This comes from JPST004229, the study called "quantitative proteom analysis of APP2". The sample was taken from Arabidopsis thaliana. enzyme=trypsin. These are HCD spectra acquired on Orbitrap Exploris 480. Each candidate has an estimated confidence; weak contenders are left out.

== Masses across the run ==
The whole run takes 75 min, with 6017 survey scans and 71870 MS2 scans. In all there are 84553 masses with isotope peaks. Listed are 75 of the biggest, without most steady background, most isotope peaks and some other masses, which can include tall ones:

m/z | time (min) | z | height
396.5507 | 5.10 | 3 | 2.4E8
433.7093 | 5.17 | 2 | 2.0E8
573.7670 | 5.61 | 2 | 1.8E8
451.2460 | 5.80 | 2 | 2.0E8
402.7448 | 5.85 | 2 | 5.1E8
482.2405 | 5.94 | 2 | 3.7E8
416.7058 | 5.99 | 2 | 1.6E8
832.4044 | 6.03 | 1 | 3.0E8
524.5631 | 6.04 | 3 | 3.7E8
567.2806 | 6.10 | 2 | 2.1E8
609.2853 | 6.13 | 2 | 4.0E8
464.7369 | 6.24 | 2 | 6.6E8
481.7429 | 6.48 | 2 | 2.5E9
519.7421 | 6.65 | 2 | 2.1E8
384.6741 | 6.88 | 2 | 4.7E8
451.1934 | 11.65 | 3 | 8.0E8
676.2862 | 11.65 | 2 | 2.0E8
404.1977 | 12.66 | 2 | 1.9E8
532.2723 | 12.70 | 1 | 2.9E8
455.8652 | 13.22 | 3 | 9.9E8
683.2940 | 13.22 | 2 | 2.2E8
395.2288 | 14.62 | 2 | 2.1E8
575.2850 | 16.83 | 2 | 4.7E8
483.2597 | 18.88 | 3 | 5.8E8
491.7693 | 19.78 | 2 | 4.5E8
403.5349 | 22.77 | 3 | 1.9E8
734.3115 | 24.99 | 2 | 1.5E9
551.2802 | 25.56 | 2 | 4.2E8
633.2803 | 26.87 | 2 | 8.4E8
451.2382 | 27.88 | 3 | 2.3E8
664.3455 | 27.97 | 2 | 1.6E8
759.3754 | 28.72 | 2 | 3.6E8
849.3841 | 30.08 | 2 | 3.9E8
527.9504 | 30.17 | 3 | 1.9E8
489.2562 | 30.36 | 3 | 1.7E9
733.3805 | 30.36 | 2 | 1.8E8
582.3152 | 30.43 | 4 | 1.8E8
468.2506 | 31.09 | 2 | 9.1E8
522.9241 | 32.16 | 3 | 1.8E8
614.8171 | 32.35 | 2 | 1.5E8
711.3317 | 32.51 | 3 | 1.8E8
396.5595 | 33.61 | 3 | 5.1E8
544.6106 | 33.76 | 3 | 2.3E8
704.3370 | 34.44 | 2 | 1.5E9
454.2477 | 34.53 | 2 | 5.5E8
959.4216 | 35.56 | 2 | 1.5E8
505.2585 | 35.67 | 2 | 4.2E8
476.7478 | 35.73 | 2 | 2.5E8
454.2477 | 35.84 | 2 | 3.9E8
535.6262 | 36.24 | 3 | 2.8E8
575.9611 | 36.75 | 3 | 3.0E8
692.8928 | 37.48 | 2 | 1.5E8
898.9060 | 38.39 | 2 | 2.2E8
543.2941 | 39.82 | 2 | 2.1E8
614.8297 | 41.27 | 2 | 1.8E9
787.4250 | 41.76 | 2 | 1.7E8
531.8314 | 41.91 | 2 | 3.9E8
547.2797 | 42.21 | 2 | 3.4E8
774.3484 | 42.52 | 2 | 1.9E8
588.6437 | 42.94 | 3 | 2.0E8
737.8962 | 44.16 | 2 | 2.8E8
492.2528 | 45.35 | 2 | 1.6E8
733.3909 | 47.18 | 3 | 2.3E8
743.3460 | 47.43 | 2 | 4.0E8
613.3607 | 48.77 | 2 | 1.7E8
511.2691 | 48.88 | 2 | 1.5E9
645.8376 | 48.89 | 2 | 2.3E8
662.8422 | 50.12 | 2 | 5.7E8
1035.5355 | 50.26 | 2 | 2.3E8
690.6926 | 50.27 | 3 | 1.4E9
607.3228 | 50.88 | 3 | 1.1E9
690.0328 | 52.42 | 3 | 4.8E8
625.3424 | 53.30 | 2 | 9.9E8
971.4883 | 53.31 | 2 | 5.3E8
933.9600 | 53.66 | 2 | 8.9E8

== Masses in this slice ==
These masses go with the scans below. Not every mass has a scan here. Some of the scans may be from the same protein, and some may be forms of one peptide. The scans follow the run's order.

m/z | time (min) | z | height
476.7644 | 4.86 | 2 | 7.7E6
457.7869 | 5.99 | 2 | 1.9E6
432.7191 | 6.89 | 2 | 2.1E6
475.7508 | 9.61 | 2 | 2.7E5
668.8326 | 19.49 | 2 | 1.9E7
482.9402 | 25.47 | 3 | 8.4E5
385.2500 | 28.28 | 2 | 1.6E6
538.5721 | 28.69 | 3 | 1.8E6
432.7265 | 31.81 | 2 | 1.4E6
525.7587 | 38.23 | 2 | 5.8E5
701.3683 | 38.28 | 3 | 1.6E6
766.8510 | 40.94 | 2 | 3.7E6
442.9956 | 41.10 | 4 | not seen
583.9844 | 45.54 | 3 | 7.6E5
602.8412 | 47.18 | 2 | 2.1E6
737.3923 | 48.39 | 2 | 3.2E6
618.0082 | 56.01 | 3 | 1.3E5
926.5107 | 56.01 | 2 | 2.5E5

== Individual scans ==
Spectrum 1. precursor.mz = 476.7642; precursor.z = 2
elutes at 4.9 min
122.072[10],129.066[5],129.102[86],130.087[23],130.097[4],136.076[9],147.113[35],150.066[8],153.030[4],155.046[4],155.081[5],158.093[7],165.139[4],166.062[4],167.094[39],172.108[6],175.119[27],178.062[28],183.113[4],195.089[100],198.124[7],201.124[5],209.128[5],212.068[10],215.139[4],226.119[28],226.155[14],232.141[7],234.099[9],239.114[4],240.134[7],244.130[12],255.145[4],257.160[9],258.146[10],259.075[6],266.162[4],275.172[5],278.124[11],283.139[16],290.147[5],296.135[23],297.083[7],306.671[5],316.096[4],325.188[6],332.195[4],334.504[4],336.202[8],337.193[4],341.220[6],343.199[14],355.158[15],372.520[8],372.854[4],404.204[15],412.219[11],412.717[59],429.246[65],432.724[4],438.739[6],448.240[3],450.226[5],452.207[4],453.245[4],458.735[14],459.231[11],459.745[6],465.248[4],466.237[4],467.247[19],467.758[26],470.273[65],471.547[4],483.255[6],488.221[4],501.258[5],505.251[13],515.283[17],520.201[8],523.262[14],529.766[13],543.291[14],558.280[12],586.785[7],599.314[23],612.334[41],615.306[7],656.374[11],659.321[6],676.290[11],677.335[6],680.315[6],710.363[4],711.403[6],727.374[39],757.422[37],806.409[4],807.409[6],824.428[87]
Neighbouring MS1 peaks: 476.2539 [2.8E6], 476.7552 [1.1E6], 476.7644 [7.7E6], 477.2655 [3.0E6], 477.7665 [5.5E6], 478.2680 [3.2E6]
Annotated peaks:
175.119,y1 +R
470.273,y4 +PPT
599.314,y5 +E
727.374,y6 +Q
824.428,y7 +P
412.717,y7++
226.155,b2 +KP
483.255,b4 +QE
158.093,y1-NH3
453.245,y4-NH3
806.409,y7-H2O
404.204,y7-NH3++
209.128,b2-NH3
336.202,b3-H2O
465.248,b4-H2O
467.758,parent-H2O++
Candidates, best first:
  KPQEPPTR - 0.99
Protein: Translation initiation factor IF3-2, chloroplastic (IF3-2, O82234)

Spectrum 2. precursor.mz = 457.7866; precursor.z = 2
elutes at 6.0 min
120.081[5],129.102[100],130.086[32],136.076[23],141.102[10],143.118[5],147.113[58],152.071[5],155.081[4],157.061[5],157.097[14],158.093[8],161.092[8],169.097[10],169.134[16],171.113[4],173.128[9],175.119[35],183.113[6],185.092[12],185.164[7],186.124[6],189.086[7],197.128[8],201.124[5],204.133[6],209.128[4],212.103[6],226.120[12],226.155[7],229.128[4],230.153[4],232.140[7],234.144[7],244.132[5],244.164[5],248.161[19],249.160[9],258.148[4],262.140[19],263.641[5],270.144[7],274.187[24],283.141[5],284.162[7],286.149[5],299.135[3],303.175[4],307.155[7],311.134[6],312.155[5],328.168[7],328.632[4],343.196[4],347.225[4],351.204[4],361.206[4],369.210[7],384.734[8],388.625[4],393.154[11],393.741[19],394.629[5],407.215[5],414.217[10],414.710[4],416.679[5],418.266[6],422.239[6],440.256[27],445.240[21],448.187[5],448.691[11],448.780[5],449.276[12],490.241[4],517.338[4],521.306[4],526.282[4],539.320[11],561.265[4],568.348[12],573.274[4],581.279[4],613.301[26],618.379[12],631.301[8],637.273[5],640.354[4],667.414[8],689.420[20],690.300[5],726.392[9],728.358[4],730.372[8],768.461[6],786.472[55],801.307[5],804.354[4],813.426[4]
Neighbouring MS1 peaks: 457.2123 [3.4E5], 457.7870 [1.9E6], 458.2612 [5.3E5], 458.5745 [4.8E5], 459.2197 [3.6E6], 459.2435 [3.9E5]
Annotated peaks:
147.113,y1 +K
248.161,y2 +T
347.225,y3 +V
418.266,y4 +A
517.338,y5 +V
618.379,y6 +T
689.420,y7 +A
786.472,y8 +P
393.741,y8++
226.155,b2 +KP
249.160,b5++ +ATV
568.348,b6 +A
667.414,b7 +V
768.461,b8 +T
384.734,b8++
129.102,y1-H2O
130.086,y1-NH3
230.153,y2-H2O
201.124,y4-NH3++
209.128,b2-NH3
448.780,parent-H2O++
449.276,parent-NH3++
270.144,PAT internal
343.196,ATVA internal
369.210,PATV internal
539.320,PATVAV internal
Candidates, best first:
  KPATVAVTK - 0.99
Protein: Histone H1.1 (At1g06760, P26568)

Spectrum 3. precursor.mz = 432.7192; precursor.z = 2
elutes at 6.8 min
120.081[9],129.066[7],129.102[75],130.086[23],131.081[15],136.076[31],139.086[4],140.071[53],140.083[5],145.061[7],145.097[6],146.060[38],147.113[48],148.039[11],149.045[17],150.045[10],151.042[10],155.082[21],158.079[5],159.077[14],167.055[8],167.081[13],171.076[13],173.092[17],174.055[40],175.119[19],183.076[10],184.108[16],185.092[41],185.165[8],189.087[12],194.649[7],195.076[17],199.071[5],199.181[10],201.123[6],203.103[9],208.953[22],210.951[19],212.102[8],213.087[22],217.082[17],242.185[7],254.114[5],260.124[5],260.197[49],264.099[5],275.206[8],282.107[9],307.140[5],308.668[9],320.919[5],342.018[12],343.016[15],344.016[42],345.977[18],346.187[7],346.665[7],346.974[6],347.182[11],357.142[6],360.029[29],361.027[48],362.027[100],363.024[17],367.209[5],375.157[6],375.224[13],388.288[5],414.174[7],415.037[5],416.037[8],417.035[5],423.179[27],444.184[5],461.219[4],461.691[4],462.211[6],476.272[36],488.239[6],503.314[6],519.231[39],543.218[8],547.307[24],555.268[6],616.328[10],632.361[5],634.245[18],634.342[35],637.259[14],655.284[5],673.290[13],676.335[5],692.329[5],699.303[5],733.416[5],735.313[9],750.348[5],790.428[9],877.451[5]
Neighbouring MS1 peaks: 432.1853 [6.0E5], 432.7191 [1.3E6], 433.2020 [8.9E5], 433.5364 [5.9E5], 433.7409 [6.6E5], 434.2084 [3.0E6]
Annotated peaks:
147.113,y1 +K
260.197,y2 +L
375.224,y3 +D
476.272,y4 +T
547.307,y5 +A
634.342,y6 +S
129.102,y1-H2O
130.086,y1-NH3
242.185,y2-H2O
616.328,y6-H2O
308.668,y6-H2O++
213.087,b2-H2O
203.103,a2
Candidates, best first:
  ETSATDLK - 0.99
Protein: Spermidine synthase 1 (SPDSYN1, Q9ZUB3)

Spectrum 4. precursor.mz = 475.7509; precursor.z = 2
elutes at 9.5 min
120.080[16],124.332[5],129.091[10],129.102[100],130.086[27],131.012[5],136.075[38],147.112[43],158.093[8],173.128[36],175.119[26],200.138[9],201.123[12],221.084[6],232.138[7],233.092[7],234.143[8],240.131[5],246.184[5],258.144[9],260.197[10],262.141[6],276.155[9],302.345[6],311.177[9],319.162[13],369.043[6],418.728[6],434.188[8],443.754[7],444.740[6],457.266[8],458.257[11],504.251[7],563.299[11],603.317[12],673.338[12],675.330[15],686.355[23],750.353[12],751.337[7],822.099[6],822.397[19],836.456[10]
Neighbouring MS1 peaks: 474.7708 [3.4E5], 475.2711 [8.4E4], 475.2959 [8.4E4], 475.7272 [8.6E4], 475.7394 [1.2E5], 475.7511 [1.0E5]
Annotated peaks:
147.112,y1 +K
262.141,y2 +D
319.162,y3 +G
434.188,y4 +D
675.330,y6 +LQ
822.397,y7 +F
129.102,y1-H2O
130.086,y1-NH3
120.080,F immonium
Candidates, best first:
  KFLQDGDK - 0.99
Protein: Translation initiation factor IF3-2, chloroplastic (IF3-2, O82234) (or a close relative)

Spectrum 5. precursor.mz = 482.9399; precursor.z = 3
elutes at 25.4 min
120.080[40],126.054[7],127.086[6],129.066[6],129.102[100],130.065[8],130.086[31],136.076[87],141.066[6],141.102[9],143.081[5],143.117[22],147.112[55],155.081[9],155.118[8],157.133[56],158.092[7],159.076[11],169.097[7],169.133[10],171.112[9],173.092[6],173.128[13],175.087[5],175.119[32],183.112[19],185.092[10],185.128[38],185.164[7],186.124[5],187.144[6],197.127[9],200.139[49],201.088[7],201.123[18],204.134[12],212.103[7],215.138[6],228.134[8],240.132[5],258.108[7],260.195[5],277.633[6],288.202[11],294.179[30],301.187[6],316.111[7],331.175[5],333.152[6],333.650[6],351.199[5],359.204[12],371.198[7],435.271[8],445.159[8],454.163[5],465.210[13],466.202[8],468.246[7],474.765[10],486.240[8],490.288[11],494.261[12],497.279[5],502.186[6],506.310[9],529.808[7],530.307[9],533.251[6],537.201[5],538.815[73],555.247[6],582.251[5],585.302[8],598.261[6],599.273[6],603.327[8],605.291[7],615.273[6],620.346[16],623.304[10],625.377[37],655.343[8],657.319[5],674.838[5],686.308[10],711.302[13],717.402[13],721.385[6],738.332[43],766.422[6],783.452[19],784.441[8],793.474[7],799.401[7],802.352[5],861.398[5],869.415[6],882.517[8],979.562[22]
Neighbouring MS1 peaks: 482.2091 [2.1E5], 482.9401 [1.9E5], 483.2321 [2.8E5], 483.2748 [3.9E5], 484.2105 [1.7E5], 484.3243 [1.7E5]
Annotated peaks:
147.112,y1 +K
204.134,y2 +G
301.187,y3 +P
625.377,y6 +PAR
783.452,y8 +GT
882.517,y9 +V
979.562,y10 +P
490.288,y10++
538.815,y11++ +P
185.128,b2 +LA
468.246,b5 +ADP
721.385,b8 +PVG
129.102,y1-H2O
130.086,y1-NH3
186.124,y2-H2O
766.422,y8-NH3
529.808,y11-H2O++
530.307,y11-NH3++
157.133,a2
258.108,AAD internal
294.179,PPV internal
Candidates, best first:
  LAADPPVGTPARPGK - 0.99
Protein: glucan endo-1,3-beta-D-glucosidase (Q8LB06)

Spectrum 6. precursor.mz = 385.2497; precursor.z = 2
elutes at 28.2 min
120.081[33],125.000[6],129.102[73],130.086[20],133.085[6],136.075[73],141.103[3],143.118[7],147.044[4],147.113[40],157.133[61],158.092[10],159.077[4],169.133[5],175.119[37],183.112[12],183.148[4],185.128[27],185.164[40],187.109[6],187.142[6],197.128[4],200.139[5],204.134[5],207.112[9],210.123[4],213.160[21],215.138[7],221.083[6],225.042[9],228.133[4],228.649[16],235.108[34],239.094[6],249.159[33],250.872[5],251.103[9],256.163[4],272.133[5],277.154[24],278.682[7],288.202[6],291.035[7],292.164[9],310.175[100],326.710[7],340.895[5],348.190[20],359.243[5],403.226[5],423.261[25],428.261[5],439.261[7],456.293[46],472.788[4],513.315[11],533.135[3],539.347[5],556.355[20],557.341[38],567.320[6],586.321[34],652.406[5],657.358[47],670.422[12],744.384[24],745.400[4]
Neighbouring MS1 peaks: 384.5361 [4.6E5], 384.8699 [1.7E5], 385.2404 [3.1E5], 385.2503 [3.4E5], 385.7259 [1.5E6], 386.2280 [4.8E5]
Annotated peaks:
175.119,y1 +R
288.202,y2 +L
359.243,y3 +A
456.293,y4 +P
228.649,y4++
557.341,y5 +T
670.422,y6 +L
213.160,b2 +VL
158.092,y1-NH3
439.261,y4-NH3
652.406,y6-H2O
326.710,y6-H2O++
185.164,a2
Candidates, best first:
  VLTPALR - 0.98
Protein: hypothetical protein (AN1_LOCUS6189, A0A654EN28)

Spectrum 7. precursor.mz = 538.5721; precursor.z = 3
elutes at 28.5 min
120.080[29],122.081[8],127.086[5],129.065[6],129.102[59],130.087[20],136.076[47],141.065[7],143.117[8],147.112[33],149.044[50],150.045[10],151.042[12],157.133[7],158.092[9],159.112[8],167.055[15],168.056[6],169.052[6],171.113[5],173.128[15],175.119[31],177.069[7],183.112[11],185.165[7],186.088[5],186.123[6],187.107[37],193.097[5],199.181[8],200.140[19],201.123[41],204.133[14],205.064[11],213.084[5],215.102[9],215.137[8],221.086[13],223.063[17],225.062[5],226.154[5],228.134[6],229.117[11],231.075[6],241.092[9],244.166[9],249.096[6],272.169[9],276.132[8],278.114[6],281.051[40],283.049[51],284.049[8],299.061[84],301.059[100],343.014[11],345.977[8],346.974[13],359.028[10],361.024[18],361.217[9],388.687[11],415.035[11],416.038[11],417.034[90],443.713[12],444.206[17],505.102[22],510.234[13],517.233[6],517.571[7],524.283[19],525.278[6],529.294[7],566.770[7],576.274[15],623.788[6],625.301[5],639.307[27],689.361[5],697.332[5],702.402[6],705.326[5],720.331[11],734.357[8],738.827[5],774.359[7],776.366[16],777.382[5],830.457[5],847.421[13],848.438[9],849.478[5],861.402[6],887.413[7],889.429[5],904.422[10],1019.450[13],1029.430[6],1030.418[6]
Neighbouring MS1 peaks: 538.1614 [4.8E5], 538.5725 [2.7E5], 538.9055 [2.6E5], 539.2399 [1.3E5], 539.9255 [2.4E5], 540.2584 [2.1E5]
Annotated peaks:
175.119,y1 +R
361.217,y3 +SV
524.283,y4 +Y
639.307,y5 +D
776.366,y6 +H
388.687,y6++
904.422,y7 +Q
1019.450,y8 +D
510.234,y8++
566.770,y9++ +I
623.788,y10++ +N
705.326,y11++ +Y
205.064,b2 +M(ox)G
158.092,y1-NH3
887.413,y7-NH3
443.713,y7-H2O++
444.206,y7-NH3++
141.065,b2-CH4SO
177.069,a2
136.076,Y immonium
Candidates, best first:
  M(ox)GYNIDQHDYSVR - 0.99
Protein: Translation initiation factor IF3-2, chloroplastic (IF3-2, O82234) (or a close relative)

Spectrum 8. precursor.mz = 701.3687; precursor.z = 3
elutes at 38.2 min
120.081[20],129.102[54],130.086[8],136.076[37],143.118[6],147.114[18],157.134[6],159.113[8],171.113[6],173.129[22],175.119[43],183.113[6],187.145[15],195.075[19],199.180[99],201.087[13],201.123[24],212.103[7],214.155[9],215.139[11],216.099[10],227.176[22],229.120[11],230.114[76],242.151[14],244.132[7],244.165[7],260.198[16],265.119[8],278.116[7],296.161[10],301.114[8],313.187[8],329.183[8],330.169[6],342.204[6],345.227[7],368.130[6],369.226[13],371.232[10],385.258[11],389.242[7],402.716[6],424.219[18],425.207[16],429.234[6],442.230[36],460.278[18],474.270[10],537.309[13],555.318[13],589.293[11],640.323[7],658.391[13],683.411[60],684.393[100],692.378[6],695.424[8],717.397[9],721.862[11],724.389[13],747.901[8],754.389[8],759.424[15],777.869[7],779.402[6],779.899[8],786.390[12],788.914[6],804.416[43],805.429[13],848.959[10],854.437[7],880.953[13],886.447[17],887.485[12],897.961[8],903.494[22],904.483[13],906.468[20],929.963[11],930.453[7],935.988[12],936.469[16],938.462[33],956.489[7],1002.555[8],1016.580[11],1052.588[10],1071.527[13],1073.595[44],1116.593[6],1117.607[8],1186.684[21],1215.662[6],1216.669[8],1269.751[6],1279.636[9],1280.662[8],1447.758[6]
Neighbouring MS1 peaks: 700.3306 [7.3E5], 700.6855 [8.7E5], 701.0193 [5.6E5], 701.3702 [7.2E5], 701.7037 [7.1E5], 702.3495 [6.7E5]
Annotated peaks:
175.119,y1 +R
345.227,y3 +AV
474.270,y4 +E
589.293,y5 +D
717.397,y6 +K
804.416,y7 +S
402.716,y7++
903.494,y8 +V
1016.580,y9 +L
1073.595,y10 +G
537.309,y10++
1186.684,y11 +L
1447.758,y13 +NM(ox)
724.389,y13++
880.953,y16++ +GQQ
938.462,y17++ +D
227.176,b2 +LI
342.204,b3 +D
229.120,y4-NH3++
886.447,y8-NH3
779.402,y14-H2O++
779.899,y14-NH3++
848.959,y16-CH4SO++
906.468,y17-CH4SO++
929.963,y17-NH3++
1280.662,b12-H2O
199.180,a2
301.114,DGQ internal
Candidates, best first:
  LIDGQQNM(ox)LGLVSKDEAVR - 0.99
Protein: Translation initiation factor IF3-2, chloroplastic (IF3-2, O82234)
Probably mixed in: TQVTVEYYNDKGAM(ox)VPIR (3+, m/z 700.69): b2 230.114, b3 329.183, y3 385.258, y7 759.424, y10 1116.593

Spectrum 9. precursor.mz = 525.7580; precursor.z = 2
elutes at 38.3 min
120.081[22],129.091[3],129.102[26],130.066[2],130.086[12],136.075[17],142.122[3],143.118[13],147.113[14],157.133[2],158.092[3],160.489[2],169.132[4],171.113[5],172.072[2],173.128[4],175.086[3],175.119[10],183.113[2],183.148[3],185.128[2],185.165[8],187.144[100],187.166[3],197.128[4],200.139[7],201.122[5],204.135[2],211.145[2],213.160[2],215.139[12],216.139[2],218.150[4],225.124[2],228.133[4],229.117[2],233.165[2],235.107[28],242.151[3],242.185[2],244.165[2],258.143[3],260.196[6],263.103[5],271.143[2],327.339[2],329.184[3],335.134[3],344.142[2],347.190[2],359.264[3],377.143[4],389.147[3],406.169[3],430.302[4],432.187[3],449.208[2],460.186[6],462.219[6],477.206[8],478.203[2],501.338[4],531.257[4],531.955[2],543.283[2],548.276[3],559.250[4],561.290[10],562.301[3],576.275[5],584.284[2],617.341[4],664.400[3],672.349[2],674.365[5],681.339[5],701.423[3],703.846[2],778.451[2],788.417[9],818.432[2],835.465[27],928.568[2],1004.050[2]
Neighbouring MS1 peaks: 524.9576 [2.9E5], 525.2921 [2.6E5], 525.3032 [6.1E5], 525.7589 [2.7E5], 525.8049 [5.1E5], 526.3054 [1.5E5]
Annotated peaks:
147.113,y1 +K
218.150,y2 +A
347.190,y3 +E
462.219,y4 +D
561.290,y5 +V
674.365,y6 +I
788.417,y7 +N
263.103,b2 +DF
377.143,b3 +N
129.102,y1-H2O
130.086,y1-NH3
200.139,y2-H2O
201.122,y2-NH3
329.184,y3-H2O
543.283,y5-H2O
235.107,a2
344.142,VDE internal
120.081,F immonium
Candidates, best first:
  DFNIVDEAK - 0.99
Protein: Probable leucine-rich repeat receptor-like serine/threonine-protein kinase At3g14840 (LRR-RLK, C0LGN2)
Probably mixed in: TIGNYAAVLK (2+, m/z 525.30): b2 215.139, y2 260.196, y3 359.264, y4 430.302, y5 501.338, y6 664.400, y8 835.465

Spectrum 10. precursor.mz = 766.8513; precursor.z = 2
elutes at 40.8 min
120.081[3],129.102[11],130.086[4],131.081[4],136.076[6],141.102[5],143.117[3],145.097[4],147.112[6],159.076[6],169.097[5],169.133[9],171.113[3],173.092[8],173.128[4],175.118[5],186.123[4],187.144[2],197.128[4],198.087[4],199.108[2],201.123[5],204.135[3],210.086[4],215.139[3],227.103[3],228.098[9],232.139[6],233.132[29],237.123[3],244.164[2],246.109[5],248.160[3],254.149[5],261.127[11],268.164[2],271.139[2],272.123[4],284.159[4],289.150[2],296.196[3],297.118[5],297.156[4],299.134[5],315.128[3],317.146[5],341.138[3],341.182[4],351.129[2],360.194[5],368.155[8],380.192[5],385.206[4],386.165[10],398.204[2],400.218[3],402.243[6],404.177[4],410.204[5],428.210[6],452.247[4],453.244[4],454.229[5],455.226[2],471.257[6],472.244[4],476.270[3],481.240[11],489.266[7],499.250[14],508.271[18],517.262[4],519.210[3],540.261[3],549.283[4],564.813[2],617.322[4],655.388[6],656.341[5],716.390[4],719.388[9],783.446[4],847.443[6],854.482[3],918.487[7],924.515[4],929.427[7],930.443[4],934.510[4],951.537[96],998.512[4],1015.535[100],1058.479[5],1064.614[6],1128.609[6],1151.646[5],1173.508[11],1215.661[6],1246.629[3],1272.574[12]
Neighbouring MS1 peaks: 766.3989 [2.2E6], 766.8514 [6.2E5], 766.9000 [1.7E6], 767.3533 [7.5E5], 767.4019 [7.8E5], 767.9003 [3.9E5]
Annotated peaks:
147.112,y1 +K
248.160,y2 +T
452.247,y4 +GF
656.341,y6 +GF
929.427,y9 +GSE
1058.479,y10 +E
1173.508,y11 +D
1272.574,y12 +V
261.127,b2 +M(ox)I
360.194,b3 +V
129.102,y1-H2O
130.086,y1-NH3
197.128,b2-CH4SO
296.196,b3-CH4SO
233.132,a2
120.081,F immonium
Candidates, best first:
  M(ox)IVDEGSEGFGFTK - 0.90
Protein: hypothetical protein (AN1_LOCUS6189, A0A654EN28)

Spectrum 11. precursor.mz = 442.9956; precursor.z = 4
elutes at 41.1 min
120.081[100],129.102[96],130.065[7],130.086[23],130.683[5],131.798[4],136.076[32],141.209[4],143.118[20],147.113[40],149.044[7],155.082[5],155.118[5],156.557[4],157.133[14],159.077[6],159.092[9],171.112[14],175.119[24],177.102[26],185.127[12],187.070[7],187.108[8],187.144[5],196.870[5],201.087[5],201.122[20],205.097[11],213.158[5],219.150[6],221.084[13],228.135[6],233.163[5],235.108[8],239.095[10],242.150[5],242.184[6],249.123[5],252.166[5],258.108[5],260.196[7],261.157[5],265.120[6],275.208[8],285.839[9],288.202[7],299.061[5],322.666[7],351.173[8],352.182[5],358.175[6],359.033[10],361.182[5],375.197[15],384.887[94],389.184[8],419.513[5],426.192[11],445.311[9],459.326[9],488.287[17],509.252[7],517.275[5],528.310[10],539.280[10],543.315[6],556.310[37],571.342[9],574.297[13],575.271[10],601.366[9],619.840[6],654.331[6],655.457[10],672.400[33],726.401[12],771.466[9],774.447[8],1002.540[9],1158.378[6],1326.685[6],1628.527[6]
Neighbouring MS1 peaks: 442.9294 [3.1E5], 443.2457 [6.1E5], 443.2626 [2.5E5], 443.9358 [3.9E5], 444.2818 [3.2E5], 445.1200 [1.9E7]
Annotated peaks:
147.113,y1 +K
275.208,y2 +K
459.326,y4 +AL
774.447,y7 +EGE
1002.540,y9 +VE
619.840,y11++ +HV
726.401,y13++ +VN
171.112,b2 +LG
129.102,y1-H2O
130.086,y1-NH3
571.342,y5-NH3
143.118,a2
258.108,GEA internal
120.081,F immonium
Candidates, best first:
  LGFVNHVVEEGEALKK - 0.99
Protein: Probable enoyl-CoA hydratase 1, peroxisomal (ECHIA, Q6NL24)
Probably mixed in: KAENIVALLNNK (3+, m/z 442.93): y2 261.157, y3 375.197, b5 556.310, y5 601.366, y6 672.400, y7 771.466

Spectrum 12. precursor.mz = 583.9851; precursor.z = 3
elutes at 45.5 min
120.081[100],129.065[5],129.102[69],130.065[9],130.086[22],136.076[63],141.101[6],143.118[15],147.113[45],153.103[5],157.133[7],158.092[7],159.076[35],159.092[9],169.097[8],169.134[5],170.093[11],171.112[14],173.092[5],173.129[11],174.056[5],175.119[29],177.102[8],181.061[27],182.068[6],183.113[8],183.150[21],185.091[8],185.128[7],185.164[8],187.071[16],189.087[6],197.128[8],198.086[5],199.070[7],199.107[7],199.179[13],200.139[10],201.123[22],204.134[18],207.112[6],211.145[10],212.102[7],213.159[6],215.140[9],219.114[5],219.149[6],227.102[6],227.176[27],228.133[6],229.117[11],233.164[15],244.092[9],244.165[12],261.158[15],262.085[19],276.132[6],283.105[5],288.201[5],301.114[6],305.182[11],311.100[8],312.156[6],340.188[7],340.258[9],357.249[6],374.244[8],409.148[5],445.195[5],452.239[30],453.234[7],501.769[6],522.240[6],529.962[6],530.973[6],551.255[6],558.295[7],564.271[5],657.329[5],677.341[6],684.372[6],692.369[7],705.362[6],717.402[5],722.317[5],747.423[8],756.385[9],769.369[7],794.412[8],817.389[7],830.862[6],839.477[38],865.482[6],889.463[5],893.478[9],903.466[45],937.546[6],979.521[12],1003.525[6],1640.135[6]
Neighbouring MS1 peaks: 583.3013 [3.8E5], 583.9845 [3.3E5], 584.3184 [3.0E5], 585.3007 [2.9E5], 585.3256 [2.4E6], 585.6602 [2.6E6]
Annotated peaks:
175.119,y1 +R
288.201,y2 +I
564.271,y4 +EM(ox)
692.369,y5 +K
903.466,y7 +PN
452.239,y7++
501.769,y8++ +V
262.085,b2 +NM(ox)
409.148,b3 +F
522.240,b4 +I
158.092,y1-NH3
198.086,b2-CH4SO
340.258,IIL internal
374.244,FII internal
120.081,F immonium
Candidates, best first:
  NM(ox)FIILVPNKEM(ox)IR - 0.99
Protein: Translation initiation factor IF3-2, chloroplastic (IF3-2, O82234)

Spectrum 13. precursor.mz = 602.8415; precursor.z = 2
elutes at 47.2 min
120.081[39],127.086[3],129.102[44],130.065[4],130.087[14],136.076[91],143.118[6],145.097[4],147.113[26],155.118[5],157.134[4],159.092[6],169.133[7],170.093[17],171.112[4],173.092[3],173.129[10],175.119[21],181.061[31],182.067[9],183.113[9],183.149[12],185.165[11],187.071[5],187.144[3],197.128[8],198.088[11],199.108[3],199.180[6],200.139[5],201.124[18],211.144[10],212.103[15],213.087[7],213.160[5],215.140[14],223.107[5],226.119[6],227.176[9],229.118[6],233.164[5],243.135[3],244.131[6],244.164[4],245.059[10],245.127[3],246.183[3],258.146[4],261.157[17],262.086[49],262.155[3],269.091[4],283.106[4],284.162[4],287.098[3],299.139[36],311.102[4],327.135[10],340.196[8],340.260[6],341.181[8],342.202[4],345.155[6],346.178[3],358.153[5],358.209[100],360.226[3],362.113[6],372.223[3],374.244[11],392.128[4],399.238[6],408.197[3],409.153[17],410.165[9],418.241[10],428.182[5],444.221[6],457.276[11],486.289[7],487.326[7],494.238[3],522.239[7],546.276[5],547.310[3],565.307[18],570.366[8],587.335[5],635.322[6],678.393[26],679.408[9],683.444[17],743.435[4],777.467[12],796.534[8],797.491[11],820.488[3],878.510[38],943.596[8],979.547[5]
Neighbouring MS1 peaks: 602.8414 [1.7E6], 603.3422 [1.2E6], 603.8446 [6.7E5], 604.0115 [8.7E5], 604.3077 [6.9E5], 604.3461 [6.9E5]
Relative to scan 12, the neutral mass is about 545.27 Da lighter. The peaks in common include scan 12's b2, b3 and b4. Moved by the same mass: scan 12's y7 to 358.209 (y3 here).
Annotated peaks:
147.113,y1 +K
261.157,y2 +N
358.209,y3 +P
457.276,y4 +V
570.366,y5 +L
683.444,y6 +I
796.534,y7 +I
943.596,y8 +F
262.086,b2 +NM(ox)
409.153,b3 +F
522.239,b4 +I
635.322,b5 +I
129.102,y1-H2O
130.087,y1-NH3
244.131,y2-NH3
340.196,y3-H2O
341.181,y3-NH3
198.088,b2-CH4SO
245.059,b2-NH3
345.155,b3-CH4SO
392.128,b3-NH3
340.260,IIL internal
374.244,FII internal
408.197,M(ox)FI internal
487.326,FIIL internal
120.081,F immonium
Candidates, best first:
  NM(ox)FIILVPNK - 0.99
Protein: Translation initiation factor IF3-2, chloroplastic (IF3-2, O82234)

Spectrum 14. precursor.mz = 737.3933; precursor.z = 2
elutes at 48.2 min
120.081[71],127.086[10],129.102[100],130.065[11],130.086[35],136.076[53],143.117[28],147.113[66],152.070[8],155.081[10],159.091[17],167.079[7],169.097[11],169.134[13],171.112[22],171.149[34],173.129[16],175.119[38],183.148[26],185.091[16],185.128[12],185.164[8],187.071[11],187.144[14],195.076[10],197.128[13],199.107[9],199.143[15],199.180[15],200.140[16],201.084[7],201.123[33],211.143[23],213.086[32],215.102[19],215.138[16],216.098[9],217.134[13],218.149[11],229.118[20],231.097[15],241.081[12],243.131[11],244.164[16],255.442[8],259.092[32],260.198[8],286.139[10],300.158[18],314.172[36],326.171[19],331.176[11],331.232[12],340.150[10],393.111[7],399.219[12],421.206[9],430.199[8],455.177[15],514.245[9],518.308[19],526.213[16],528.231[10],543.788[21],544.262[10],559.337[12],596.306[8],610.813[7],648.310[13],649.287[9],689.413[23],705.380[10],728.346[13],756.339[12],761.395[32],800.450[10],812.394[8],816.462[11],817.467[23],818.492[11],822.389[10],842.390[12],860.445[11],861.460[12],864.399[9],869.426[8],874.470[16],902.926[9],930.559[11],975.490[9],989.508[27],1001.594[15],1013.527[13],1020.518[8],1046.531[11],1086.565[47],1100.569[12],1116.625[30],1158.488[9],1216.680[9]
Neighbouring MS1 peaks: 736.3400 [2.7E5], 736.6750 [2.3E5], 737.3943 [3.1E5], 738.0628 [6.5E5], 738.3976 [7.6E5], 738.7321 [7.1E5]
Annotated peaks:
147.113,y1 +K
260.198,y2 +L
331.232,y3 +A
689.413,y7
817.467,y8 +Q
930.559,y9 +L
1001.594,y10 +A
1116.625,y11 +D
259.092,b2 +EE
129.102,y1-H2O
130.086,y1-NH3
800.450,y8-NH3
241.081,b2-H2O
340.150,b3-H2O
455.177,b4-H2O
526.213,b5-H2O
231.097,a2
Candidates, best first:
  EEVDALQSVATALK - 0.99
Protein: Probable leucine-rich repeat receptor-like serine/threonine-protein kinase At3g14840 (LRR-RLK, C0LGN2)

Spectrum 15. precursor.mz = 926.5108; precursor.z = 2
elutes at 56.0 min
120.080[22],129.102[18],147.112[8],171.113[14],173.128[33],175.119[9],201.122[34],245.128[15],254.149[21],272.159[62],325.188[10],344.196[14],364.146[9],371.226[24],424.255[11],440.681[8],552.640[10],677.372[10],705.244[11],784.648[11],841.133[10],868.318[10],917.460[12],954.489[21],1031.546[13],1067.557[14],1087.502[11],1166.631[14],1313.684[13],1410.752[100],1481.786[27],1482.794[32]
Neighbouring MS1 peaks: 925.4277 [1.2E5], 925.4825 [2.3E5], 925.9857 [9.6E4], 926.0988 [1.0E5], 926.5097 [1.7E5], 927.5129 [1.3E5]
Annotated peaks:
175.119,y1 +R
677.372,y6
954.489,y8 +NY
1067.557,y9 +L
1166.631,y10 +V
1313.684,y11 +F
1410.752,y12 +P
1481.786,y13 +A
201.122,b2 +TV
272.159,b3 +A
371.226,b4 +V
254.149,b3-H2O
424.255,b5-H2O
173.128,a2
171.113,VA internal
245.128,PF internal
344.196,PFV internal
120.080,F immonium
1482.794,y13 isotope
Candidates, best first:
  TVAVAPFVLNYNGALFR - 0.99
Protein: Protein LPA3 (LPA3, Q8H0W0)

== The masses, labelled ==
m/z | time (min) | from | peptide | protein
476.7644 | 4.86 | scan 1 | KPQEPPTR | IF3-2
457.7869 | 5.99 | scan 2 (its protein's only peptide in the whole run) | KPATVAVTK | At1g06760 (rests on one peptide)
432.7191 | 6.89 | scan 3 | ETSATDLK | SPDSYN1
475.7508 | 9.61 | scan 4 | KFLQDGDK | IF3-2 (or a close relative)
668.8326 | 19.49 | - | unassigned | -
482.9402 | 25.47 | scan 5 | LAADPPVGTPARPGK | glucan endo-1,3-beta-D-glucosidase (Q8LB06)
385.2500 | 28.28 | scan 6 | VLTPALR | hypothetical protein (A0A654EN28)
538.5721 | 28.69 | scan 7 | M(ox)GYNIDQHDYSVR | IF3-2 (or a close relative)
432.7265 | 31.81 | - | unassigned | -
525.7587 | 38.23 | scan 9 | DFNIVDEAK | LRR-RLK
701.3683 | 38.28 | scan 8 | LIDGQQNM(ox)LGLVSKDEAVR | IF3-2
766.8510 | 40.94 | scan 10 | M(ox)IVDEGSEGFGFTK | hypothetical protein (A0A654EN28)
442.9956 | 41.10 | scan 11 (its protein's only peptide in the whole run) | LGFVNHVVEEGEALKK | ECHIA (rests on one peptide)
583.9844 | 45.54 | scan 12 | NM(ox)FIILVPNKEM(ox)IR | IF3-2
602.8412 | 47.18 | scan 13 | NM(ox)FIILVPNK | IF3-2
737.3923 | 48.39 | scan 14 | EEVDALQSVATALK | LRR-RLK
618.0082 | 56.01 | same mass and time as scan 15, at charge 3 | TVAVAPFVLNYNGALFR | LPA3
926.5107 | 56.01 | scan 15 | TVAVAPFVLNYNGALFR | LPA3

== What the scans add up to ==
- Scans 1, 4, 7, 8, 12 and 13: 6 peptides of Translation initiation factor IF3-2, chloroplastic (IF3-2, O82234). These scans cover residues 102-120, 174-186, 192-199 and 243-264 of its 312 residues. 2 of the peptides could also come from a close relative.
- Scans 6 and 10: 2 peptides of hypothetical protein (AN1_LOCUS6189, A0A654EN28). These scans cover residues 170-176 and 228-241 of its 287 residues.
- Scans 9 and 14: 2 peptides of Probable leucine-rich repeat receptor-like serine/threonine-protein kinase At3g14840 (LRR-RLK, C0LGN2). These scans cover residues 32-45 and 536-544 of its 1020 residues.